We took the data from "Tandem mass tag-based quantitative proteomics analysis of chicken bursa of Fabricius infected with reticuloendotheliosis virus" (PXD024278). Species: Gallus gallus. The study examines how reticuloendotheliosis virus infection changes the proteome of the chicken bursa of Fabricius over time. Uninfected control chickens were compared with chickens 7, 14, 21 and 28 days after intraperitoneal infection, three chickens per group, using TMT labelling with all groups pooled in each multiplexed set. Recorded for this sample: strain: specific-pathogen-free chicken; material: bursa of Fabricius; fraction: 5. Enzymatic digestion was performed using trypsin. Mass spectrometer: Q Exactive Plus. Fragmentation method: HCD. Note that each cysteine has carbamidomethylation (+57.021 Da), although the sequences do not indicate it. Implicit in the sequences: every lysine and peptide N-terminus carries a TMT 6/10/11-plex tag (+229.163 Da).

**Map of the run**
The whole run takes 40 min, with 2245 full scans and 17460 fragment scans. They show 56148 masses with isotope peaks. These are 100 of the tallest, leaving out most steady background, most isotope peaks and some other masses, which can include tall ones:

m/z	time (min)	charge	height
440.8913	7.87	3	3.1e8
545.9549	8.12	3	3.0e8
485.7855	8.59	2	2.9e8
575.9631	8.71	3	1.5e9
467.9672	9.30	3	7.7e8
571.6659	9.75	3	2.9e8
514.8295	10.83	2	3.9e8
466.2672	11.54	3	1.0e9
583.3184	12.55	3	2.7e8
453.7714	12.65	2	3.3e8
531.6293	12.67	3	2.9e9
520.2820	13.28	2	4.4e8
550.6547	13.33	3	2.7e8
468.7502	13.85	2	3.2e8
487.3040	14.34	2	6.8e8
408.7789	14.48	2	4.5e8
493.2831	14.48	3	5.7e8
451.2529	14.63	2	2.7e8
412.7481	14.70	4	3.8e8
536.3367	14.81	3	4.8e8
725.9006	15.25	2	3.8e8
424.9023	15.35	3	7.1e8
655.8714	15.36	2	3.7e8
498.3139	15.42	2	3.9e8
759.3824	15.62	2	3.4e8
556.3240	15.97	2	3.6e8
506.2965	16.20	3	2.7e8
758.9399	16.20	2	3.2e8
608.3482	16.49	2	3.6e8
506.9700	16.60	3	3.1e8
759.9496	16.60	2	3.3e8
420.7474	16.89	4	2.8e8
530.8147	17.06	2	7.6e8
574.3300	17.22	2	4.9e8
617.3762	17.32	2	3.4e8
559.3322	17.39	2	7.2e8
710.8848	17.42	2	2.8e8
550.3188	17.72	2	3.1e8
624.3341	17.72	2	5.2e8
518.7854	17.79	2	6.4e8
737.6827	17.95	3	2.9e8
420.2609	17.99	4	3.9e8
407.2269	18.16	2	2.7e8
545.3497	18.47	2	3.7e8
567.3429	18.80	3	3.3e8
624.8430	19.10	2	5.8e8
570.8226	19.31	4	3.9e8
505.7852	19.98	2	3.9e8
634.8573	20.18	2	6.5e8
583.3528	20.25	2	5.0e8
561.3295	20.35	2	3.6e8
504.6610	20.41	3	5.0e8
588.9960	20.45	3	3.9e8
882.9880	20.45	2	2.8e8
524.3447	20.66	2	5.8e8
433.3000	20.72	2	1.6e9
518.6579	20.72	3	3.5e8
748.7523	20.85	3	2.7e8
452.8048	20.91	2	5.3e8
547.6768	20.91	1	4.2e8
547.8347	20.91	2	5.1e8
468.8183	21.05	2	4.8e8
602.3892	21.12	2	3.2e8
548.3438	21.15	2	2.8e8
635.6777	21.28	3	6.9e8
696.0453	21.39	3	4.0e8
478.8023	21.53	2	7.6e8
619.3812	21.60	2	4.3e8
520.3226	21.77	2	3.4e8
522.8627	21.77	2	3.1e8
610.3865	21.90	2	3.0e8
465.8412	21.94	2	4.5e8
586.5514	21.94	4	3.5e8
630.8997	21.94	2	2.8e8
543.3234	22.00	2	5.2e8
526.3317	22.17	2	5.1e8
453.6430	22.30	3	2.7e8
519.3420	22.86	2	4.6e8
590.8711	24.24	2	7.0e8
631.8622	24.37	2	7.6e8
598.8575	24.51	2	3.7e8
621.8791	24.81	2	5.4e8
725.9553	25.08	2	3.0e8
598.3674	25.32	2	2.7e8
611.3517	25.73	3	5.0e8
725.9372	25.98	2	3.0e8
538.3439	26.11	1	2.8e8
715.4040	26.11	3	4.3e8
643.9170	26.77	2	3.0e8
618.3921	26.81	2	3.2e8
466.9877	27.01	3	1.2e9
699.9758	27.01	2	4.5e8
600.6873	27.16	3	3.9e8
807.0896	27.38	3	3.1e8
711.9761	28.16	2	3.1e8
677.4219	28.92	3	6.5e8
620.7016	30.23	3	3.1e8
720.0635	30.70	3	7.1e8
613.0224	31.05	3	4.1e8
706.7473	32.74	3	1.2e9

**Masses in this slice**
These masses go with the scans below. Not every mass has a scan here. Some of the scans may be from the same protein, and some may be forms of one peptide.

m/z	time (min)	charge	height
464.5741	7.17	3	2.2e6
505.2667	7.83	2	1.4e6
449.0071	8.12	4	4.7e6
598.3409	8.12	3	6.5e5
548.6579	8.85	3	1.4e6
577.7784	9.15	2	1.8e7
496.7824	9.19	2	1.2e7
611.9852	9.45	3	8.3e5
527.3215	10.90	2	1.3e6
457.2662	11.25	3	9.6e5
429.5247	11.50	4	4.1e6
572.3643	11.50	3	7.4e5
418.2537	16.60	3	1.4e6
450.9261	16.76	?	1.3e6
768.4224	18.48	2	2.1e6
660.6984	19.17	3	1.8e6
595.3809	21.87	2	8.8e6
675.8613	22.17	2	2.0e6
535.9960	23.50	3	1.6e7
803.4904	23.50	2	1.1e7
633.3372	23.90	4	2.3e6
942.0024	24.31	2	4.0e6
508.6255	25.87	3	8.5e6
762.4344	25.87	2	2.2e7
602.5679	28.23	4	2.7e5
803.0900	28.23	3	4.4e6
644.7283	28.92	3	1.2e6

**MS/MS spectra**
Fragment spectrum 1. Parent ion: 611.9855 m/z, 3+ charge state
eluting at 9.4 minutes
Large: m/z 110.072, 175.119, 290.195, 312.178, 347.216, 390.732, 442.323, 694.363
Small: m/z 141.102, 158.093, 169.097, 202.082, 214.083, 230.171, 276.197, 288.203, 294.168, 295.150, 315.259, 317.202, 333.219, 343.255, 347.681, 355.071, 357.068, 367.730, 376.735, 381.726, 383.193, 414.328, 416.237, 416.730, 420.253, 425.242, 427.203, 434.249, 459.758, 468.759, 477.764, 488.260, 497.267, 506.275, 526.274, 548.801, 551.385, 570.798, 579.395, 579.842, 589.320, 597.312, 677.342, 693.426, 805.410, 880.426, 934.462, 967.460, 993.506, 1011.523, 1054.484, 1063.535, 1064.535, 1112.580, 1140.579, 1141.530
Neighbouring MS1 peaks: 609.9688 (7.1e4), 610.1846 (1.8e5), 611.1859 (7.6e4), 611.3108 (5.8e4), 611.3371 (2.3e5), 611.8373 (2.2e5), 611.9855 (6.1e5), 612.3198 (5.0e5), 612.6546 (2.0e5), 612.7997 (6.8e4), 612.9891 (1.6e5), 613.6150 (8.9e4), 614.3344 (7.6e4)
Sequence: LVHNSSSGEPAVDHR
Posterior probability: 0.99
Assigned peaks: 175.119 y1, 312.178 y2, 427.203 y3, 526.274 y4, 597.312 y5, 694.363 y6, 880.426 y8, 967.460 y9, 1054.484 y10, 1141.530 y11, 343.255 b1, 442.323 b2, 290.195 b3²⁺, 693.426 b4, 347.216 b4²⁺, 390.732 b5²⁺, 434.249 b6²⁺, 477.764 b7²⁺, 506.275 b8²⁺, 1140.579 b9, 570.798 b9²⁺, 158.093 y1-NH3, 294.168 y2-H2O, 295.150 y2-NH3, 677.342 y6-NH3, 381.726 b5-H2O²⁺, 425.242 b6-H2O²⁺, 468.759 b7-H2O²⁺, 497.267 b8-H2O²⁺, 315.259 a1, 414.328 a2, 551.385 a3, 141.102 int. PA-CO, 169.097 int. PA, 202.082 int. NS, 383.193 int. PAVD, 110.072 imm H, 230.171 tag ion

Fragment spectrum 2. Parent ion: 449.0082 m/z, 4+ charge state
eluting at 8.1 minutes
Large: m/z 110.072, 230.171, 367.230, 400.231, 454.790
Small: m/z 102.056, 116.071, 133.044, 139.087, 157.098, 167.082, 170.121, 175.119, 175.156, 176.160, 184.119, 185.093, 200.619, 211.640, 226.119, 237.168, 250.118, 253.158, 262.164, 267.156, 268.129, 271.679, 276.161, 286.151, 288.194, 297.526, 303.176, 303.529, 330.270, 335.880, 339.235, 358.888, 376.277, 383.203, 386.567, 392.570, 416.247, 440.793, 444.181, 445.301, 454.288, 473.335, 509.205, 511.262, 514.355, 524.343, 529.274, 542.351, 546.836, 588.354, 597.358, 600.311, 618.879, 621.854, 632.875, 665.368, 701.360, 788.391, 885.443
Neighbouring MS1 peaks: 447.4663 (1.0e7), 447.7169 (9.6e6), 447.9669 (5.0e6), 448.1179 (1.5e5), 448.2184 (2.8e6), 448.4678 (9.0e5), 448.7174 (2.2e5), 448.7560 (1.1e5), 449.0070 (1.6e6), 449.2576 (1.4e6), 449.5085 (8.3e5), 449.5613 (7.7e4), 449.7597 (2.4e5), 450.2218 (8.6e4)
Sequence: HPSKPSTAEPQR
Posterior probability: 0.99
Assigned peaks: 175.119 y1, 303.176 y2, 400.231 y3, 200.619 y3²⁺, 529.274 y4, 600.311 y5, 701.360 y6, 788.391 y7, 885.443 y8, 621.854 y9²⁺, 665.368 y10²⁺, 367.230 b1, 184.119 b1²⁺, 276.161 b3²⁺, 454.790 b4²⁺, 303.529 b4³⁺, 335.880 b5³⁺, 546.836 b6²⁺, 597.358 b7²⁺, 632.875 b8²⁺, 286.151 y2-NH3, 383.203 y3-NH3, 511.262 y4-H2O, 267.156 b3-H2O²⁺, 588.354 b7-H2O²⁺, 339.235 a1, 157.098 int. PS-CO, 167.082 int. PS-H2O, 185.093 int. PS, 226.119 int. PQ, 445.301 int. SK, 524.343 int. PSK-H2O, 542.351 int. PSK, 102.056 imm E, 110.072 imm H, 230.171 tag ion

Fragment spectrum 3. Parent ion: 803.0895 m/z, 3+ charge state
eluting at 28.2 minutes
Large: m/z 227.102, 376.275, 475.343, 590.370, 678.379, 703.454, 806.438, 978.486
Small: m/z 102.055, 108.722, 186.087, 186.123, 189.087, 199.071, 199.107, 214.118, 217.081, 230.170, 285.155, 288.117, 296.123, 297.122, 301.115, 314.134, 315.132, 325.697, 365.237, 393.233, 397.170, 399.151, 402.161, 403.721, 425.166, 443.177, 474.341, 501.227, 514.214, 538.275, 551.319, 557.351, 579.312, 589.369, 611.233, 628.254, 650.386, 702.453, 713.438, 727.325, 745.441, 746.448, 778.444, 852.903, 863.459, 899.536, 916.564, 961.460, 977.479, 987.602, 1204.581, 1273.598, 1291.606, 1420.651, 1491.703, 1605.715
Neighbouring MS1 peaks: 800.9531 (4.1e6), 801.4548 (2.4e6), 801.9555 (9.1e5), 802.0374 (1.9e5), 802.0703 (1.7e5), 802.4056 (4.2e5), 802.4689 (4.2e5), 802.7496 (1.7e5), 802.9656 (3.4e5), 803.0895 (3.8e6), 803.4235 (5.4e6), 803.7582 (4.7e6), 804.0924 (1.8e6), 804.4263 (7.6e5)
Sequence: YWVQGDPESEANVIDVK
Posterior probability: 0.99
Assigned peaks: 376.275 y1, 475.343 y2, 590.370 y3, 703.454 y4, 916.564 y6, 987.602 y7, 393.233 b1, 579.312 b2, 678.379 b3, 806.438 b4, 863.459 b5, 978.486 b6, 1204.581 b8, 1291.606 b9, 1420.651 b10, 1491.703 b11, 899.536 y6-NH3, 961.460 b6-NH3, 1273.598 b9-H2O, 365.237 a1, 551.319 a2, 650.386 a3, 778.444 a4, 186.087 int. QG, 186.123 int. NV-CO, 189.087 int. ES-CO, 199.071 int. ES-H2O, 199.107 int. PE-CO, 214.118 int. NV, 217.081 int. ES, 227.102 int. PE, 285.155 int. VQG, 288.117 int. SEA, 296.123 int. PES-H2O, 301.115 int. QGD, 314.134 int. PES, 399.151 int. GDPE, 402.161 int. SEAN, 443.177 int. PESE, 514.214 int. PESEA, 628.254 int. PESEAN, 102.055 imm E, 230.170 tag ion

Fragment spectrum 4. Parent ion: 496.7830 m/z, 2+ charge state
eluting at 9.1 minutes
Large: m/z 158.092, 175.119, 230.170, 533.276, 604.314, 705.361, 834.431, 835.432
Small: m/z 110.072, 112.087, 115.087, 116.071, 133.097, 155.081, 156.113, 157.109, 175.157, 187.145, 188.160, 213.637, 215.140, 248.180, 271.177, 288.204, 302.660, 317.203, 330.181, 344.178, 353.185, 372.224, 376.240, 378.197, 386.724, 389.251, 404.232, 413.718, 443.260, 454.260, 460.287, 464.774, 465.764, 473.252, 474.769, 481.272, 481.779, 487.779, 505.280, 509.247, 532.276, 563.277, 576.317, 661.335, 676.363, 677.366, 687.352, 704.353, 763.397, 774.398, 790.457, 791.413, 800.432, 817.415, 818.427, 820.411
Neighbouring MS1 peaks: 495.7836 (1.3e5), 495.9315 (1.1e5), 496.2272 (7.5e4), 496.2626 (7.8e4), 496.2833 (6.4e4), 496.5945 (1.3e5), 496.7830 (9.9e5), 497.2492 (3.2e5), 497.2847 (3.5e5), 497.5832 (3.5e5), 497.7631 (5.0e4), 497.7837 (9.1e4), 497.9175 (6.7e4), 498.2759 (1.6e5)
Sequence: SSEATLR
Posterior probability: 0.99
Assigned peaks: 175.119 y1, 288.204 y2, 389.251 y3, 460.287 y4, 676.363 y6, 317.203 b1, 404.232 b2, 533.276 b3, 604.314 b4, 705.361 b5, 157.109 y1-H2O, 158.092 y1-NH3, 271.177 y2-NH3, 372.224 y3-NH3, 443.260 y4-NH3, 687.352 b5-H2O, 800.432 b6-H2O, 376.240 a2, 505.280 a3, 576.317 a4, 677.366 a5, 487.779 p-H2O²⁺, 187.145 int. TL-CO, 215.140 int. TL, 112.087 imm R-NH3, 230.170 tag ion

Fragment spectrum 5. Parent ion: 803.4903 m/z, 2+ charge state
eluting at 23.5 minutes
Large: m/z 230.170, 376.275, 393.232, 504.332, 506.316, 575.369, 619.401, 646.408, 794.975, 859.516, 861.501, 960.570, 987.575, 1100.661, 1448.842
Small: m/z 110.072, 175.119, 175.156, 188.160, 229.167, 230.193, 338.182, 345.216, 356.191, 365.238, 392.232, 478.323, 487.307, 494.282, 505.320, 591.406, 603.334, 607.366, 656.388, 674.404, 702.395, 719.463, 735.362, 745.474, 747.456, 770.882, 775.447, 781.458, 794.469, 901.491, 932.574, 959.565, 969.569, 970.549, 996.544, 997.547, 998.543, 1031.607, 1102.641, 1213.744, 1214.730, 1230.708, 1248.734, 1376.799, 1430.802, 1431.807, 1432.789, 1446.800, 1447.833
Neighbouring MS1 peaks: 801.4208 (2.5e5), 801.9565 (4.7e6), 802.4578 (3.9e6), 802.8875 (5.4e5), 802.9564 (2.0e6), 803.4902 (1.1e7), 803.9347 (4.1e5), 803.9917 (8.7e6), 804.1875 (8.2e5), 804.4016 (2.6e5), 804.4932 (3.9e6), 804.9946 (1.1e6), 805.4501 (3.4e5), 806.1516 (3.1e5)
Sequence: YIIQNVAAQK
Posterior probability: 0.99
Assigned peaks: 376.275 y1, 504.332 y2, 575.369 y3, 646.408 y4, 745.474 y5, 859.516 y6, 987.575 y7, 1100.661 y8, 1213.744 y9, 393.232 b1, 506.316 b2, 619.401 b3, 747.456 b4, 861.501 b5, 960.570 b6, 1031.607 b7, 1102.641 b8, 1230.708 b9, 487.307 y2-NH3, 970.549 y7-NH3, 365.238 a1, 478.323 a2, 591.406 a3, 719.463 a4, 932.574 a6, 794.975 p-NH3²⁺, 356.191 int. IQN, 230.170 tag ion

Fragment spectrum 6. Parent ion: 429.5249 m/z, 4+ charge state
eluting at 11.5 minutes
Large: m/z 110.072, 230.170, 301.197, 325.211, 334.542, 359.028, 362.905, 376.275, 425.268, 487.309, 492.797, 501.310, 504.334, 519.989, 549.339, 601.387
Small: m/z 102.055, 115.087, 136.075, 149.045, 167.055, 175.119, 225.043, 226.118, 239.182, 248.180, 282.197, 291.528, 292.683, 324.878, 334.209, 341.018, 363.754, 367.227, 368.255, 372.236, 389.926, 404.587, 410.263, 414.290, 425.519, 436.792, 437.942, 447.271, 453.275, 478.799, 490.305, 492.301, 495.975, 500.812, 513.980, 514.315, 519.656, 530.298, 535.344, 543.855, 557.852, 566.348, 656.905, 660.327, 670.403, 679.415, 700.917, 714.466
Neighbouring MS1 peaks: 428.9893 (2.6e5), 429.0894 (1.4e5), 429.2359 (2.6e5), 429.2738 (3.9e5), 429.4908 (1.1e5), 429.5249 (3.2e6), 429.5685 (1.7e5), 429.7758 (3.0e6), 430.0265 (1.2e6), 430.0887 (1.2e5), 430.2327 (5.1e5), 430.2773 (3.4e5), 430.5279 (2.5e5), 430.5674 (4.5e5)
Sequence: RKEELPQK
Posterior probability: 0.95
Assigned peaks: 376.275 y1, 504.334 y2, 601.387 y3, 301.197 y3²⁺, 714.466 y4, 436.792 b3²⁺, 291.528 b3³⁺, 501.310 b4²⁺, 334.542 b4³⁺, 557.852 b5²⁺, 372.236 b5³⁺, 404.587 b6³⁺, 670.403 b7²⁺, 447.271 b7³⁺, 487.309 y2-NH3, 292.683 y3-NH3²⁺, 656.905 y7-NH3²⁺, 363.754 b2-NH3²⁺, 492.301 b4-H2O²⁺, 492.797 b4-NH3²⁺, 549.339 b5-NH3²⁺, 425.268 p-NH3⁴⁺, 226.118 int. PQ, 102.055 imm E, 230.170 tag ion, 425.519 p-NH3⁴⁺ isotope

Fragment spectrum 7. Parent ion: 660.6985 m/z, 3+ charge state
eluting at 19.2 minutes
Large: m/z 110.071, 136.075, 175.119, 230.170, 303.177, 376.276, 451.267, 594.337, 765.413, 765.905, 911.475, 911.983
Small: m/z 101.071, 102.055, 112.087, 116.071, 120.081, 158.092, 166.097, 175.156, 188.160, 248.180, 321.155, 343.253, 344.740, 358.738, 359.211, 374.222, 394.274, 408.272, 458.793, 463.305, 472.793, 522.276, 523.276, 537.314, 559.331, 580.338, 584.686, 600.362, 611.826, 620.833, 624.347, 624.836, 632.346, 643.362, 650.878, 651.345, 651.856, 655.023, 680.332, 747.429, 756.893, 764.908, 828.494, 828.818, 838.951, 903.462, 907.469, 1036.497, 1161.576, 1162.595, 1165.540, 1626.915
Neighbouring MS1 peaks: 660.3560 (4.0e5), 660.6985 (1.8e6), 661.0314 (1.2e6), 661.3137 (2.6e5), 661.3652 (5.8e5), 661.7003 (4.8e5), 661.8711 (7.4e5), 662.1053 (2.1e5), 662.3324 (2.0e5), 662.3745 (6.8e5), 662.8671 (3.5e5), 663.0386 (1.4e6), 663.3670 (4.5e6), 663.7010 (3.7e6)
Sequence: KEVEENLNDIYR
Posterior probability: 0.99
Assigned peaks: 175.119 y1, 451.267 y3, 680.332 y5, 907.469 y7, 1036.497 y8, 1165.540 y9, 358.738 b2²⁺, 408.272 b3²⁺, 472.793 b4²⁺, 537.314 b5²⁺, 594.337 b6²⁺, 650.878 b7²⁺, 765.413 b9²⁺, 158.092 y1-NH3, 321.155 y2-NH3, 756.893 b9-NH3²⁺, 655.023 p-NH3³⁺, 102.055 imm E, 112.087 imm R-NH3, 136.075 imm Y, 230.170 tag ion

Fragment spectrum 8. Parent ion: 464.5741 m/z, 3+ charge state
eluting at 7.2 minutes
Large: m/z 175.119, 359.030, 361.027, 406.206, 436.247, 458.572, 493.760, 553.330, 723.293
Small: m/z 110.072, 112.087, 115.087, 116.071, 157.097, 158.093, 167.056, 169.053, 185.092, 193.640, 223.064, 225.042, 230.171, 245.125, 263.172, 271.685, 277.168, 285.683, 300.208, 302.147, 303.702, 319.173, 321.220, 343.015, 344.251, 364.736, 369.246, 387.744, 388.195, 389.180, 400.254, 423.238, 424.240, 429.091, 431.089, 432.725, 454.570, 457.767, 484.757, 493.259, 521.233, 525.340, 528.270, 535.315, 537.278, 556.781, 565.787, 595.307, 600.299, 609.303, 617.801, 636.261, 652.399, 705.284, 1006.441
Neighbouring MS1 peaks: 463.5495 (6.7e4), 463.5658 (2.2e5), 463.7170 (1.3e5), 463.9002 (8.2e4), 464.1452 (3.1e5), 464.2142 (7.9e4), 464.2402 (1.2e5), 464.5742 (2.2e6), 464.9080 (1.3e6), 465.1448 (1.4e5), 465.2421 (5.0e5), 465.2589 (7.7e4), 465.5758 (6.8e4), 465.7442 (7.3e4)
Sequence: RPSVSDDSGSR
Posterior probability: 0.99
Assigned peaks: 175.119 y1, 319.173 y3, 406.206 y4, 521.233 y5, 636.261 y6, 723.293 y7, 1006.441 y10, 193.640 b1²⁺, 285.683 b3²⁺, 436.247 b6²⁺, 493.760 b7²⁺, 537.278 b8²⁺, 565.787 b9²⁺, 609.303 b10²⁺, 158.093 y1-NH3, 245.125 y2-NH3, 302.147 y3-NH3, 388.195 y4-H2O, 389.180 y4-NH3, 705.284 y7-H2O, 553.330 b3-NH3, 277.168 b3-NH3²⁺, 652.399 b4-NH3, 484.757 b7-H2O²⁺, 528.270 b8-H2O²⁺, 556.781 b9-H2O²⁺, 600.299 b10-H2O²⁺, 458.572 p-H2O³⁺, 157.097 int. PS-CO, 185.092 int. PS, 112.087 imm R-NH3, 230.171 tag ion

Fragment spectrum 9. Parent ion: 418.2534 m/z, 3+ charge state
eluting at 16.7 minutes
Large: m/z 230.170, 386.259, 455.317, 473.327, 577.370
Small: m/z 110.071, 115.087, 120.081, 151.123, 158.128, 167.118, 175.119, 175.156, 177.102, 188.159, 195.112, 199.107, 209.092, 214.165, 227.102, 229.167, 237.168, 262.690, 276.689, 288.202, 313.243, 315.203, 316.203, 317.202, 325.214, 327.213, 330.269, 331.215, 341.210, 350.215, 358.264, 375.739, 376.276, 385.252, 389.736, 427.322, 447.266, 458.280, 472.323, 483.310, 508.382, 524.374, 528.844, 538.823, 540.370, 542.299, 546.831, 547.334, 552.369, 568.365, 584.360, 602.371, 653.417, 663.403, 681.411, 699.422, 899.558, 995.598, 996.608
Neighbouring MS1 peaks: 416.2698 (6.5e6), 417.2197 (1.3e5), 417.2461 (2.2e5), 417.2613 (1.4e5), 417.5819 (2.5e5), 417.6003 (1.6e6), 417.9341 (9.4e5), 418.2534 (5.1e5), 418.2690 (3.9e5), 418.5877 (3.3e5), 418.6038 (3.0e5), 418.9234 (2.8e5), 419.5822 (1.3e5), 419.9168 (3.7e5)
Sequence: no reliable match

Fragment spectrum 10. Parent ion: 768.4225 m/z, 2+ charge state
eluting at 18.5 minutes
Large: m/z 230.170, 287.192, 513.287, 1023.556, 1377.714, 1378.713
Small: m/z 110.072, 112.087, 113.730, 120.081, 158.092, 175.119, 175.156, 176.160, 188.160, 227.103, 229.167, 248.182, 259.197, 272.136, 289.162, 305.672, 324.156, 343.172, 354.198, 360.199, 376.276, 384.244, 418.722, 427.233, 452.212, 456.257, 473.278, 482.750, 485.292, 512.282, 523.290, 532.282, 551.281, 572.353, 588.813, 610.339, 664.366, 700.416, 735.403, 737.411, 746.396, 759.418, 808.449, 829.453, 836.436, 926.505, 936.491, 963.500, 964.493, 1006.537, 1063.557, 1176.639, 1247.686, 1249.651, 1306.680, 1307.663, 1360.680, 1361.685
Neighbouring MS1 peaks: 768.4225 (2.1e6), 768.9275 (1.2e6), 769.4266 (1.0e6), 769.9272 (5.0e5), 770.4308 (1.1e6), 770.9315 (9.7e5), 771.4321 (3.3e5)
Sequence: GPEPPEQVLAGGR
Posterior probability: 0.99
Assigned peaks: 175.119 y1, 289.162 y3, 360.199 y4, 473.278 y5, 572.353 y6, 700.416 y7, 829.453 y8, 926.505 y9, 1023.556 y10, 512.282 y10²⁺, 1249.651 y12, 287.192 b1, 384.244 b2, 513.287 b3, 610.339 b4, 836.436 b6, 964.493 b7, 1063.557 b8, 1176.639 b9, 1247.686 b10, 158.092 y1-NH3, 272.136 y3-NH3, 343.172 y4-NH3, 456.257 y5-NH3, 1006.537 y10-NH3, 259.197 a1, 485.292 a3, 759.418 p-H2O²⁺, 227.103 int. PE, 324.156 int. PEP, 452.212 int. PPEQ, 551.281 int. PPEQV, 664.366 int. PPEQVL, 112.087 imm R-NH3, 230.170 tag ion

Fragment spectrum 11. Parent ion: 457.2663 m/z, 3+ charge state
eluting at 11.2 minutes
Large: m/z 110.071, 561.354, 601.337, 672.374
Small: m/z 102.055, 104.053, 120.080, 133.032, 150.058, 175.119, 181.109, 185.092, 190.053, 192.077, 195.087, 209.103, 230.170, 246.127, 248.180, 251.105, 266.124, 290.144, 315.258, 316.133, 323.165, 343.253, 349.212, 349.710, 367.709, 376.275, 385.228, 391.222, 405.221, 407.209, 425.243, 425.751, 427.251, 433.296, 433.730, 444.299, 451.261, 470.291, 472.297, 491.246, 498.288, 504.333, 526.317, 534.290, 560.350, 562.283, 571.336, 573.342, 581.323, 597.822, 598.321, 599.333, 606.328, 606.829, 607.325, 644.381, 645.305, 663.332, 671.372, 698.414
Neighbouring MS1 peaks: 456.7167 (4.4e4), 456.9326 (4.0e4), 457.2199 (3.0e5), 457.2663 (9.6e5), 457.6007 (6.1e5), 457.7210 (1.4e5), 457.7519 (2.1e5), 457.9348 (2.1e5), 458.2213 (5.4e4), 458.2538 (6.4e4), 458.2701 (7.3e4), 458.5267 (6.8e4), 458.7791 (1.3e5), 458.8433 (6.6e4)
Sequence: LEEAHGAGK
Posterior probability: 0.99
Assigned peaks: 376.275 y1, 433.296 y2, 504.333 y3, 561.354 y4, 698.414 y5, 349.710 y5²⁺, 385.228 y6²⁺, 343.253 b1, 472.297 b2, 601.337 b3, 672.374 b4, 405.221 b5²⁺, 433.730 b6²⁺, 315.258 a1, 444.299 a2, 573.342 a3, 644.381 a4, 451.261 p-H2O³⁺, 181.109 int. AH-CO, 195.087 int. HG, 209.103 int. AH, 266.124 int. AHG, 102.055 imm E, 110.071 imm H, 230.170 tag ion

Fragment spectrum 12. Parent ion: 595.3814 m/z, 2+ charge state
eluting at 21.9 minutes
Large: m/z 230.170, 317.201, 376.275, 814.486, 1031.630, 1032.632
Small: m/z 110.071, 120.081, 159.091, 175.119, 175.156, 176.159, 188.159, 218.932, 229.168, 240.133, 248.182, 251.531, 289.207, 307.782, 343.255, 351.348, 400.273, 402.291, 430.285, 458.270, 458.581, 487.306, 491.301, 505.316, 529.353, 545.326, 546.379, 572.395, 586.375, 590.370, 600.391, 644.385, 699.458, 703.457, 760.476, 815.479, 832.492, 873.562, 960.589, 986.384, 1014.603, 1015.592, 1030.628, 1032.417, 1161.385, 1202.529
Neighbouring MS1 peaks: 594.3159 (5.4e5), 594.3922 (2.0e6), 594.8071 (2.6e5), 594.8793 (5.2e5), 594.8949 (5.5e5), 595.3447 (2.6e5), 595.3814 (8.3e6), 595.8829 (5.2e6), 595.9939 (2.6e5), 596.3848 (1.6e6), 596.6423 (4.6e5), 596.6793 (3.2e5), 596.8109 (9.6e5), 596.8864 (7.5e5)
Sequence: SLGLVDK
Posterior probability: 0.95
Assigned peaks: 376.275 y1, 491.301 y2, 590.370 y3, 703.457 y4, 760.476 y5, 873.562 y6, 317.201 b1, 430.285 b2, 487.306 b3, 600.391 b4, 699.458 b5, 814.486 b6, 289.207 a1, 402.291 a2, 572.395 a4, 586.375 p-H2O²⁺, 230.170 tag ion

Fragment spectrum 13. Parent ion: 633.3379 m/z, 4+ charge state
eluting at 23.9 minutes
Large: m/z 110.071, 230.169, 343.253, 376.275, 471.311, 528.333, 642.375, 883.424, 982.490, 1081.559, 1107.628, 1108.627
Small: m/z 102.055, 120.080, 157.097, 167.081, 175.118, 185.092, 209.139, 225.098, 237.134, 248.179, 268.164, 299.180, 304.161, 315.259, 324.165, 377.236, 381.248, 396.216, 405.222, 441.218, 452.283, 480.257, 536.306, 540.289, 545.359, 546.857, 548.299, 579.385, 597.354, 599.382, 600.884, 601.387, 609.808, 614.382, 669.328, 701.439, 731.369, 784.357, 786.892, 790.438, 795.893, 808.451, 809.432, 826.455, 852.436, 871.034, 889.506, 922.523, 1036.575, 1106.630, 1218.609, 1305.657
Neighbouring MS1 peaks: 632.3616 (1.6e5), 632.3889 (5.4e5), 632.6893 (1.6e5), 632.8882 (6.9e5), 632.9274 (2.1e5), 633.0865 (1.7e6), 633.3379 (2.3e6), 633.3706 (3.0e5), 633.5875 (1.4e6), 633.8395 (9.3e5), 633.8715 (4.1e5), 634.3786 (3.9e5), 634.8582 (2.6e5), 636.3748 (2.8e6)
Sequence: LQGNPSLEGVSHVVVDEVHER as its M+1 isotope
Posterior probability: 0.99
Assigned peaks: 175.118 y1, 304.161 y2, 441.218 y3, 540.289 y4, 669.328 y5, 784.357 y6, 883.424 y7, 982.490 y8, 1081.559 y9, 1218.609 y10, 609.808 y10²⁺, 1305.657 y11, 731.369 y13²⁺, 795.893 y14²⁺, 852.436 y15²⁺, 343.253 b1, 471.311 b2, 528.333 b3, 642.375 b4, 826.455 b6, 786.892 y14-H2O²⁺, 808.451 b6-H2O, 809.432 b6-NH3, 922.523 b7-NH3, 315.259 a1, 614.382 a4, 157.097 int. GV, 167.081 int. PS-H2O, 185.092 int. PS, 209.139 int. HV-CO, 225.098 int. SH, 237.134 int. HV, 324.165 int. VSH, 102.055 imm E, 110.071 imm H, 230.169 tag ion

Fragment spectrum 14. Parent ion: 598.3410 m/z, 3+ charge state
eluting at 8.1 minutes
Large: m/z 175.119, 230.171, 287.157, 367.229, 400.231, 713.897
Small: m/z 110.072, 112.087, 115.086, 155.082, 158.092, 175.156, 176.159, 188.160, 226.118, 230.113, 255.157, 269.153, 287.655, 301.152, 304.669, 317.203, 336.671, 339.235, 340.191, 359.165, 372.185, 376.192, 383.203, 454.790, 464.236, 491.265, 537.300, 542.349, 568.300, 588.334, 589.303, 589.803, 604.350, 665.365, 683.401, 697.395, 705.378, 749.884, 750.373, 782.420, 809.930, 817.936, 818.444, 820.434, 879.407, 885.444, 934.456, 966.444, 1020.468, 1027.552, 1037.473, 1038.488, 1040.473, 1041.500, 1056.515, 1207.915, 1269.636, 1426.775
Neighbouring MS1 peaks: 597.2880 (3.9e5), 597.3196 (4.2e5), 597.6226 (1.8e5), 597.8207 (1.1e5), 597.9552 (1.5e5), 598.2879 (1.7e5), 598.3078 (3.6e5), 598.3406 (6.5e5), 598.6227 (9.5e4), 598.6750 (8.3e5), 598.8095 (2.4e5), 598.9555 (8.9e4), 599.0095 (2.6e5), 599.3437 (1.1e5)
Same neutral mass as scan 2, at another charge and at about the same time. Recurring here: scan 2's b1, b4²⁺, y1, y3, y8 and y10²⁺.
Sequence: HPSKPSTAEPQR
Posterior probability: 0.90
Assigned peaks: 175.119 y1, 400.231 y3, 885.444 y8, 665.365 y10²⁺, 1426.775 y11, 713.897 y11²⁺, 367.229 b1, 454.790 b4²⁺, 697.395 b9²⁺, 158.092 y1-NH3, 383.203 y3-NH3, 705.378 y11-NH3²⁺, 339.235 a1, 542.349 int. PSK, 110.072 imm H, 112.087 imm R-NH3, 230.171 tag ion

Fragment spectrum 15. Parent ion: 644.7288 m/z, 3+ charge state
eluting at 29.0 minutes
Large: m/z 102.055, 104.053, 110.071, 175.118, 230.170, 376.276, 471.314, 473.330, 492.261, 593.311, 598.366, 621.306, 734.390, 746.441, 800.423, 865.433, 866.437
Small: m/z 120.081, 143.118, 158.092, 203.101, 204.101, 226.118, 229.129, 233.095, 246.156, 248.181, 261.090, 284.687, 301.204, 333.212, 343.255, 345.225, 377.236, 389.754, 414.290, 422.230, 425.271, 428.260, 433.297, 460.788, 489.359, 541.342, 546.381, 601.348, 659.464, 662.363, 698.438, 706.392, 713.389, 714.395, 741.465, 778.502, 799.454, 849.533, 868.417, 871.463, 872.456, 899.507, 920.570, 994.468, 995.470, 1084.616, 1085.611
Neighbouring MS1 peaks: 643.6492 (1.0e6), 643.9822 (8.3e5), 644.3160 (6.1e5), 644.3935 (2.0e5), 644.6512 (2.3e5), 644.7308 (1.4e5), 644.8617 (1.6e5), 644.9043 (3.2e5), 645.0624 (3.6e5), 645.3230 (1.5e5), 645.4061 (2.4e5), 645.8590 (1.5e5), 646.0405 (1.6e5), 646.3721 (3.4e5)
Sequence: QLPPLAALGGSPQPK
Posterior probability: 0.90
Assigned peaks: 376.276 y1, 473.330 y2, 698.438 y4, 899.507 y7, 471.314 b2, 778.502 b5, 849.533 b6, 920.570 b7, 230.170 tag ion
Further peaks fit a co-eluting peptide: FDEIMEASDGIM[+15.9949]VAR (3+, m/z 643.65): 175.118 y1, 246.156 y2, 345.225 y3, 492.261 b2, 621.306 b3, 662.363 y6, 734.390 b4, 865.433 b5, 994.468 b6

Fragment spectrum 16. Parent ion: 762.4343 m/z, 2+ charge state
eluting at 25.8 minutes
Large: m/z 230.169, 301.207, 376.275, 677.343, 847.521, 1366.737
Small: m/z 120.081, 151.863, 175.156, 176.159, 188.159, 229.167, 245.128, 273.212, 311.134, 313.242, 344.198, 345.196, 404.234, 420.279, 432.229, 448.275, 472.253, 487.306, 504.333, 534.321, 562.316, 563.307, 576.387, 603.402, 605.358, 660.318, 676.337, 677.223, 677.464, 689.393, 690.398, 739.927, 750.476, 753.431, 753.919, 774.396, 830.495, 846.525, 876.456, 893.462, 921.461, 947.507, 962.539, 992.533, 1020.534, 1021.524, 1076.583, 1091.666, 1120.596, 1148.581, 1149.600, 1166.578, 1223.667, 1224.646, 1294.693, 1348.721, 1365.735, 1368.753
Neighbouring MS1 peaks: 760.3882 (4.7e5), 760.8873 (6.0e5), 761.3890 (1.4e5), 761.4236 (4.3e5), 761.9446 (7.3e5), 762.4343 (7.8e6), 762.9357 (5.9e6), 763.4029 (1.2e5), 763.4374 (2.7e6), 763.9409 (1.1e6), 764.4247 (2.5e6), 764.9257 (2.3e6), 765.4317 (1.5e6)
Sequence: AFNDPFVQK
Posterior probability: 0.99
Assigned peaks: 376.275 y1, 504.333 y2, 603.402 y3, 750.476 y4, 847.521 y5, 962.539 y6, 1076.583 y7, 1223.667 y8, 301.207 b1, 448.275 b2, 562.316 b3, 677.343 b4, 774.396 b5, 921.461 b6, 1020.534 b7, 1148.581 b8, 487.306 y2-NH3, 830.495 y5-NH3, 660.318 b4-NH3, 273.212 a1, 420.279 a2, 534.321 a3, 992.533 a7, 1120.596 a8, 753.431 p-H2O²⁺, 753.919 p-NH3²⁺, 245.128 int. PF, 344.198 int. PFV, 472.253 int. PFVQ, 120.081 imm F, 230.169 tag ion

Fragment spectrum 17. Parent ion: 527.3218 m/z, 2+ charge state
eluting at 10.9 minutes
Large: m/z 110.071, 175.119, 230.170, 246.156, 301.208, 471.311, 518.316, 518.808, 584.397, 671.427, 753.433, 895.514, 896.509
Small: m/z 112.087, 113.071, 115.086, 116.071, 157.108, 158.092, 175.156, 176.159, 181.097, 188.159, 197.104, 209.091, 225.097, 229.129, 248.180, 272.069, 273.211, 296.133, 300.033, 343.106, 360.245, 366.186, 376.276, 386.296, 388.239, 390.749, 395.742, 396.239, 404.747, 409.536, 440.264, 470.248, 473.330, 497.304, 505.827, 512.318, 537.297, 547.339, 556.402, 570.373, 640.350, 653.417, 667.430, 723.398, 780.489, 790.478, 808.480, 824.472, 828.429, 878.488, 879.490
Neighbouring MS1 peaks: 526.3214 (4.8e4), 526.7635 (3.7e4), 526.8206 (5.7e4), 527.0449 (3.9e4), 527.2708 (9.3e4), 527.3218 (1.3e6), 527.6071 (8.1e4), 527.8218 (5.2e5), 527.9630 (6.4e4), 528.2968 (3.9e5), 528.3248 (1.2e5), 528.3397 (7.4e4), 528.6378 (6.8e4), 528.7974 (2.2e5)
Sequence: ALGISHAR
Posterior probability: 0.99
Assigned peaks: 175.119 y1, 246.156 y2, 470.248 y4, 640.350 y6, 753.433 y7, 301.208 b1, 471.311 b3, 584.397 b4, 671.427 b5, 808.480 b6, 404.747 b6²⁺, 440.264 b7²⁺, 157.108 y1-H2O, 158.092 y1-NH3, 229.129 y2-NH3, 366.186 y3-NH3, 653.417 b5-H2O, 790.478 b6-H2O, 395.742 b6-H2O²⁺, 273.211 a1, 386.296 a2, 556.402 a4, 780.489 a6, 518.316 p-H2O²⁺, 518.808 p-NH3²⁺, 197.104 int. SH-CO, 225.097 int. SH, 296.133 int. SHA, 110.071 imm H, 112.087 imm R-NH3, 230.170 tag ion

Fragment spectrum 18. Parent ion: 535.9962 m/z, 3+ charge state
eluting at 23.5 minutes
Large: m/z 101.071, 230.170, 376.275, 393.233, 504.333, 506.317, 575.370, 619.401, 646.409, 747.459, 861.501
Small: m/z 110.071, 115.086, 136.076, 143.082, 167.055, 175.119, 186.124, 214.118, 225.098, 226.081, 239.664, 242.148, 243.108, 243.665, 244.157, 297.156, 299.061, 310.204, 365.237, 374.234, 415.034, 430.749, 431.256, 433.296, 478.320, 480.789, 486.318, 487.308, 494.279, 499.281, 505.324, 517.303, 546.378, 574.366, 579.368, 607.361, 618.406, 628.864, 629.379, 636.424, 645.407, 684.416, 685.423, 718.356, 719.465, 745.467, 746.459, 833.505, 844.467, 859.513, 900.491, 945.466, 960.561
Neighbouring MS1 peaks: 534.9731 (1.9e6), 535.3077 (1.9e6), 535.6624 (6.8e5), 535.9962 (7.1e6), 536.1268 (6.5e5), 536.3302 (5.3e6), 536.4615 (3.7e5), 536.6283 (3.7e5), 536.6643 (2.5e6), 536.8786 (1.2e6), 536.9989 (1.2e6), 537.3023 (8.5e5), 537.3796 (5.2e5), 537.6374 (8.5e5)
The same neutral mass as scan 5, in a different charge state and at about the same time. Recurring here: scan 5's b4, b5, b6, y1, y2, y3, y4 and y6.
Sequence: YIIQNVAAQK
Posterior probability: 0.99
Assigned peaks: 376.275 y1, 504.333 y2, 575.370 y3, 646.409 y4, 859.513 y6, 393.233 b1, 506.317 b2, 619.401 b3, 747.459 b4, 861.501 b5, 960.561 b6, 487.308 y2-NH3, 244.157 y2-NH3²⁺, 629.379 y4-NH3, 844.467 b5-NH3, 365.237 a1, 478.320 a2, 719.465 a4, 833.505 a5, 115.086 int. AA-CO, 143.082 int. AA, 186.124 int. NV-CO, 214.118 int. NV, 242.148 int. IQ, 243.108 int. QN, 101.071 imm Q, 136.076 imm Y, 230.170 tag ion

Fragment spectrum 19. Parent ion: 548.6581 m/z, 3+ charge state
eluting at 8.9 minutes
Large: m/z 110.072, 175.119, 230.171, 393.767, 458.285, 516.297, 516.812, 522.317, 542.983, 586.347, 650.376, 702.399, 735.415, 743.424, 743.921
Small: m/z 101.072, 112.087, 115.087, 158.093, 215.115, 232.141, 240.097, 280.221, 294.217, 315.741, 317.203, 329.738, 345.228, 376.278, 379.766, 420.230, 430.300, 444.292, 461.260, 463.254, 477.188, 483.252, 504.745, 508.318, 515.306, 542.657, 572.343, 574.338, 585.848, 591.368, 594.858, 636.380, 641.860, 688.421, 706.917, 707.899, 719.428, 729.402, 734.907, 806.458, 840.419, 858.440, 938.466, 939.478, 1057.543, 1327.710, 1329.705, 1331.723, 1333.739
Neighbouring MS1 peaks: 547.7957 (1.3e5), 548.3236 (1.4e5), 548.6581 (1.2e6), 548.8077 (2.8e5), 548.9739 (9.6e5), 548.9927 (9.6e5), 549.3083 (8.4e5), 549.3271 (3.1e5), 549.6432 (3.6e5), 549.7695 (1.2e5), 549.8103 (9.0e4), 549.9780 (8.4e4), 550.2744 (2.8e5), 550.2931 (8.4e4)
Sequence: KAQEQQQIGR
Posterior probability: 0.99
Assigned peaks: 175.119 y1, 232.141 y2, 345.228 y3, 729.402 y6, 858.440 y7, 1057.543 y9, 294.217 b1²⁺, 329.738 b2²⁺, 393.767 b3²⁺, 458.285 b4²⁺, 522.317 b5²⁺, 586.347 b6²⁺, 650.376 b7²⁺, 706.917 b8²⁺, 158.093 y1-NH3, 215.115 y2-NH3, 641.860 b7-NH3²⁺, 542.657 p-H2O³⁺, 542.983 p-NH3³⁺, 101.072 imm Q, 112.087 imm R-NH3, 230.171 tag ion
Further peaks fit a co-eluting peptide: SSGLQHSGAGSAK (3+, m/z 548.97): 376.278 y1, 461.260 b3, 574.338 b4, 591.368 y4, 702.399 b5, 719.428 y6, 806.458 y7

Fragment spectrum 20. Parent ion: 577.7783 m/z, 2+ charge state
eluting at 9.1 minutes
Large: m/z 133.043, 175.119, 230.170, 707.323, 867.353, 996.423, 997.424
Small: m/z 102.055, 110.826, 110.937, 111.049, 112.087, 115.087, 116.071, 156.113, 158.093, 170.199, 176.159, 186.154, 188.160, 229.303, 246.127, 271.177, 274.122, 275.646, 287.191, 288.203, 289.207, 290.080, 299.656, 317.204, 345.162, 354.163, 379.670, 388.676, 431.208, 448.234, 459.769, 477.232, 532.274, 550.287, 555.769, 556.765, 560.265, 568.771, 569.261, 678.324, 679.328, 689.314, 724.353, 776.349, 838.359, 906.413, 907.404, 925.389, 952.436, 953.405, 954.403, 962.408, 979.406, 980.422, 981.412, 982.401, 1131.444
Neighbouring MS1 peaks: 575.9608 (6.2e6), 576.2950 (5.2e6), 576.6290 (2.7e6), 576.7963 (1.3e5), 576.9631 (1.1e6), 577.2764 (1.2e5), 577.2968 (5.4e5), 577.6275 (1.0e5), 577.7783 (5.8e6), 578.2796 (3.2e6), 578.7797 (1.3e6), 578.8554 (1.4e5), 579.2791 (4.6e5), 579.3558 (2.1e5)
Sequence: SCTECIR
Posterior probability: 0.98
Assigned peaks: 175.119 y1, 288.203 y2, 448.234 y3, 678.324 y5, 838.359 y6, 317.204 b1, 477.232 b2, 707.323 b4, 867.353 b5, 158.093 y1-NH3, 271.177 y2-NH3, 431.208 y3-NH3, 560.265 b3-H2O, 689.314 b4-H2O, 289.207 a1, 550.287 a3, 679.328 a4, 568.771 p-H2O²⁺, 569.261 p-NH3²⁺, 246.127 int. CI-CO, 274.122 int. CI, 290.080 int. EC, 102.055 imm E, 112.087 imm R-NH3, 133.043 imm C(cam), 230.170 tag ion

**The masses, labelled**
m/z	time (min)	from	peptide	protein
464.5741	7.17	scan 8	RPSVSDDSGSR	ITGB4
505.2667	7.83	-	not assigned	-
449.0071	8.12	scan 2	HPSKPSTAEPQR	FAM193B
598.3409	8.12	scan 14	HPSKPSTAEPQR	FAM193B
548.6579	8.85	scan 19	KAQEQQQIGR	DDHD2
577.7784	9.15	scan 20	SCTECIR	ITGB4
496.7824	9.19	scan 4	SSEATLR	ITGB4
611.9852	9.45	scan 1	LVHNSSSGEPAVDHR	FAM193B
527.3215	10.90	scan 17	ALGISHAR	DHX30
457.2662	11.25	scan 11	LEEAHGAGK	DDHD2
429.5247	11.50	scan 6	RKEELPQK	FAM193B
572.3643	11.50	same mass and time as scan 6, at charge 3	RKEELPQK	FAM193B
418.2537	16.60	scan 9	not assigned	-
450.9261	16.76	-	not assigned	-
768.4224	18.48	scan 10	GPEPPEQVLAGGR	FAM193B
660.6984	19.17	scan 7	KEVEENLNDIYR	ITGB4
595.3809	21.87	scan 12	SLGLVDK	DHX30
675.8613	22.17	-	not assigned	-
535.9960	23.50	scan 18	YIIQNVAAQK	HSPH1
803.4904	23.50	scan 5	YIIQNVAAQK	HSPH1
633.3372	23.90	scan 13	LQGNPSLEGVSHVVVDEVHER as its M+1 isotope	DHX30
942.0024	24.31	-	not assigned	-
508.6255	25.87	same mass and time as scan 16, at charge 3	AFNDPFVQK	HSPH1
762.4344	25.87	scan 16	AFNDPFVQK	HSPH1
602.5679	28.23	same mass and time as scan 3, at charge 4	YWVQGDPESEANVIDVK	ITGB4
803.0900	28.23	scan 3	YWVQGDPESEANVIDVK	ITGB4
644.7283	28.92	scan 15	QLPPLAALGGSPQPK	FAM193B

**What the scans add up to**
- Scans 1, 2, 6, 10, 14 and 15: 5 peptides of Family with sequence similarity 193 member B (FAM193B, A0A8V0Y663). These scans cover residues 550-572, 794-806, 846-857 and 913-927 of its 1001 residues.
- Scans 3, 4, 7, 8 and 20: 5 peptides of Integrin beta (ITGB4, A0A8V1AKU8). These scans cover residues 43-49, 853-864, 1170-1193 and 1371-1381 of its 1803 residues.
- Scans 5, 16 and 18: 2 peptides of Heat shock protein 105 kDa (HSPH1, A0A8V0XZA9). These scans cover residues 74-82 and 462-471 of its 852 residues.
- Scans 11 and 19: 2 peptides of DDHD domain containing 2 (DDHD2, A0A1D5P3Z3). These scans cover residues 57-65 and 245-254 of its 690 residues.
- Scans 12, 13 and 17: 3 peptides of ATP-dependent RNA helicase DHX30 (DHX30, Q5ZI74). These scans cover residues 91-98, 361-367 and 588-608 of its 1231 residues.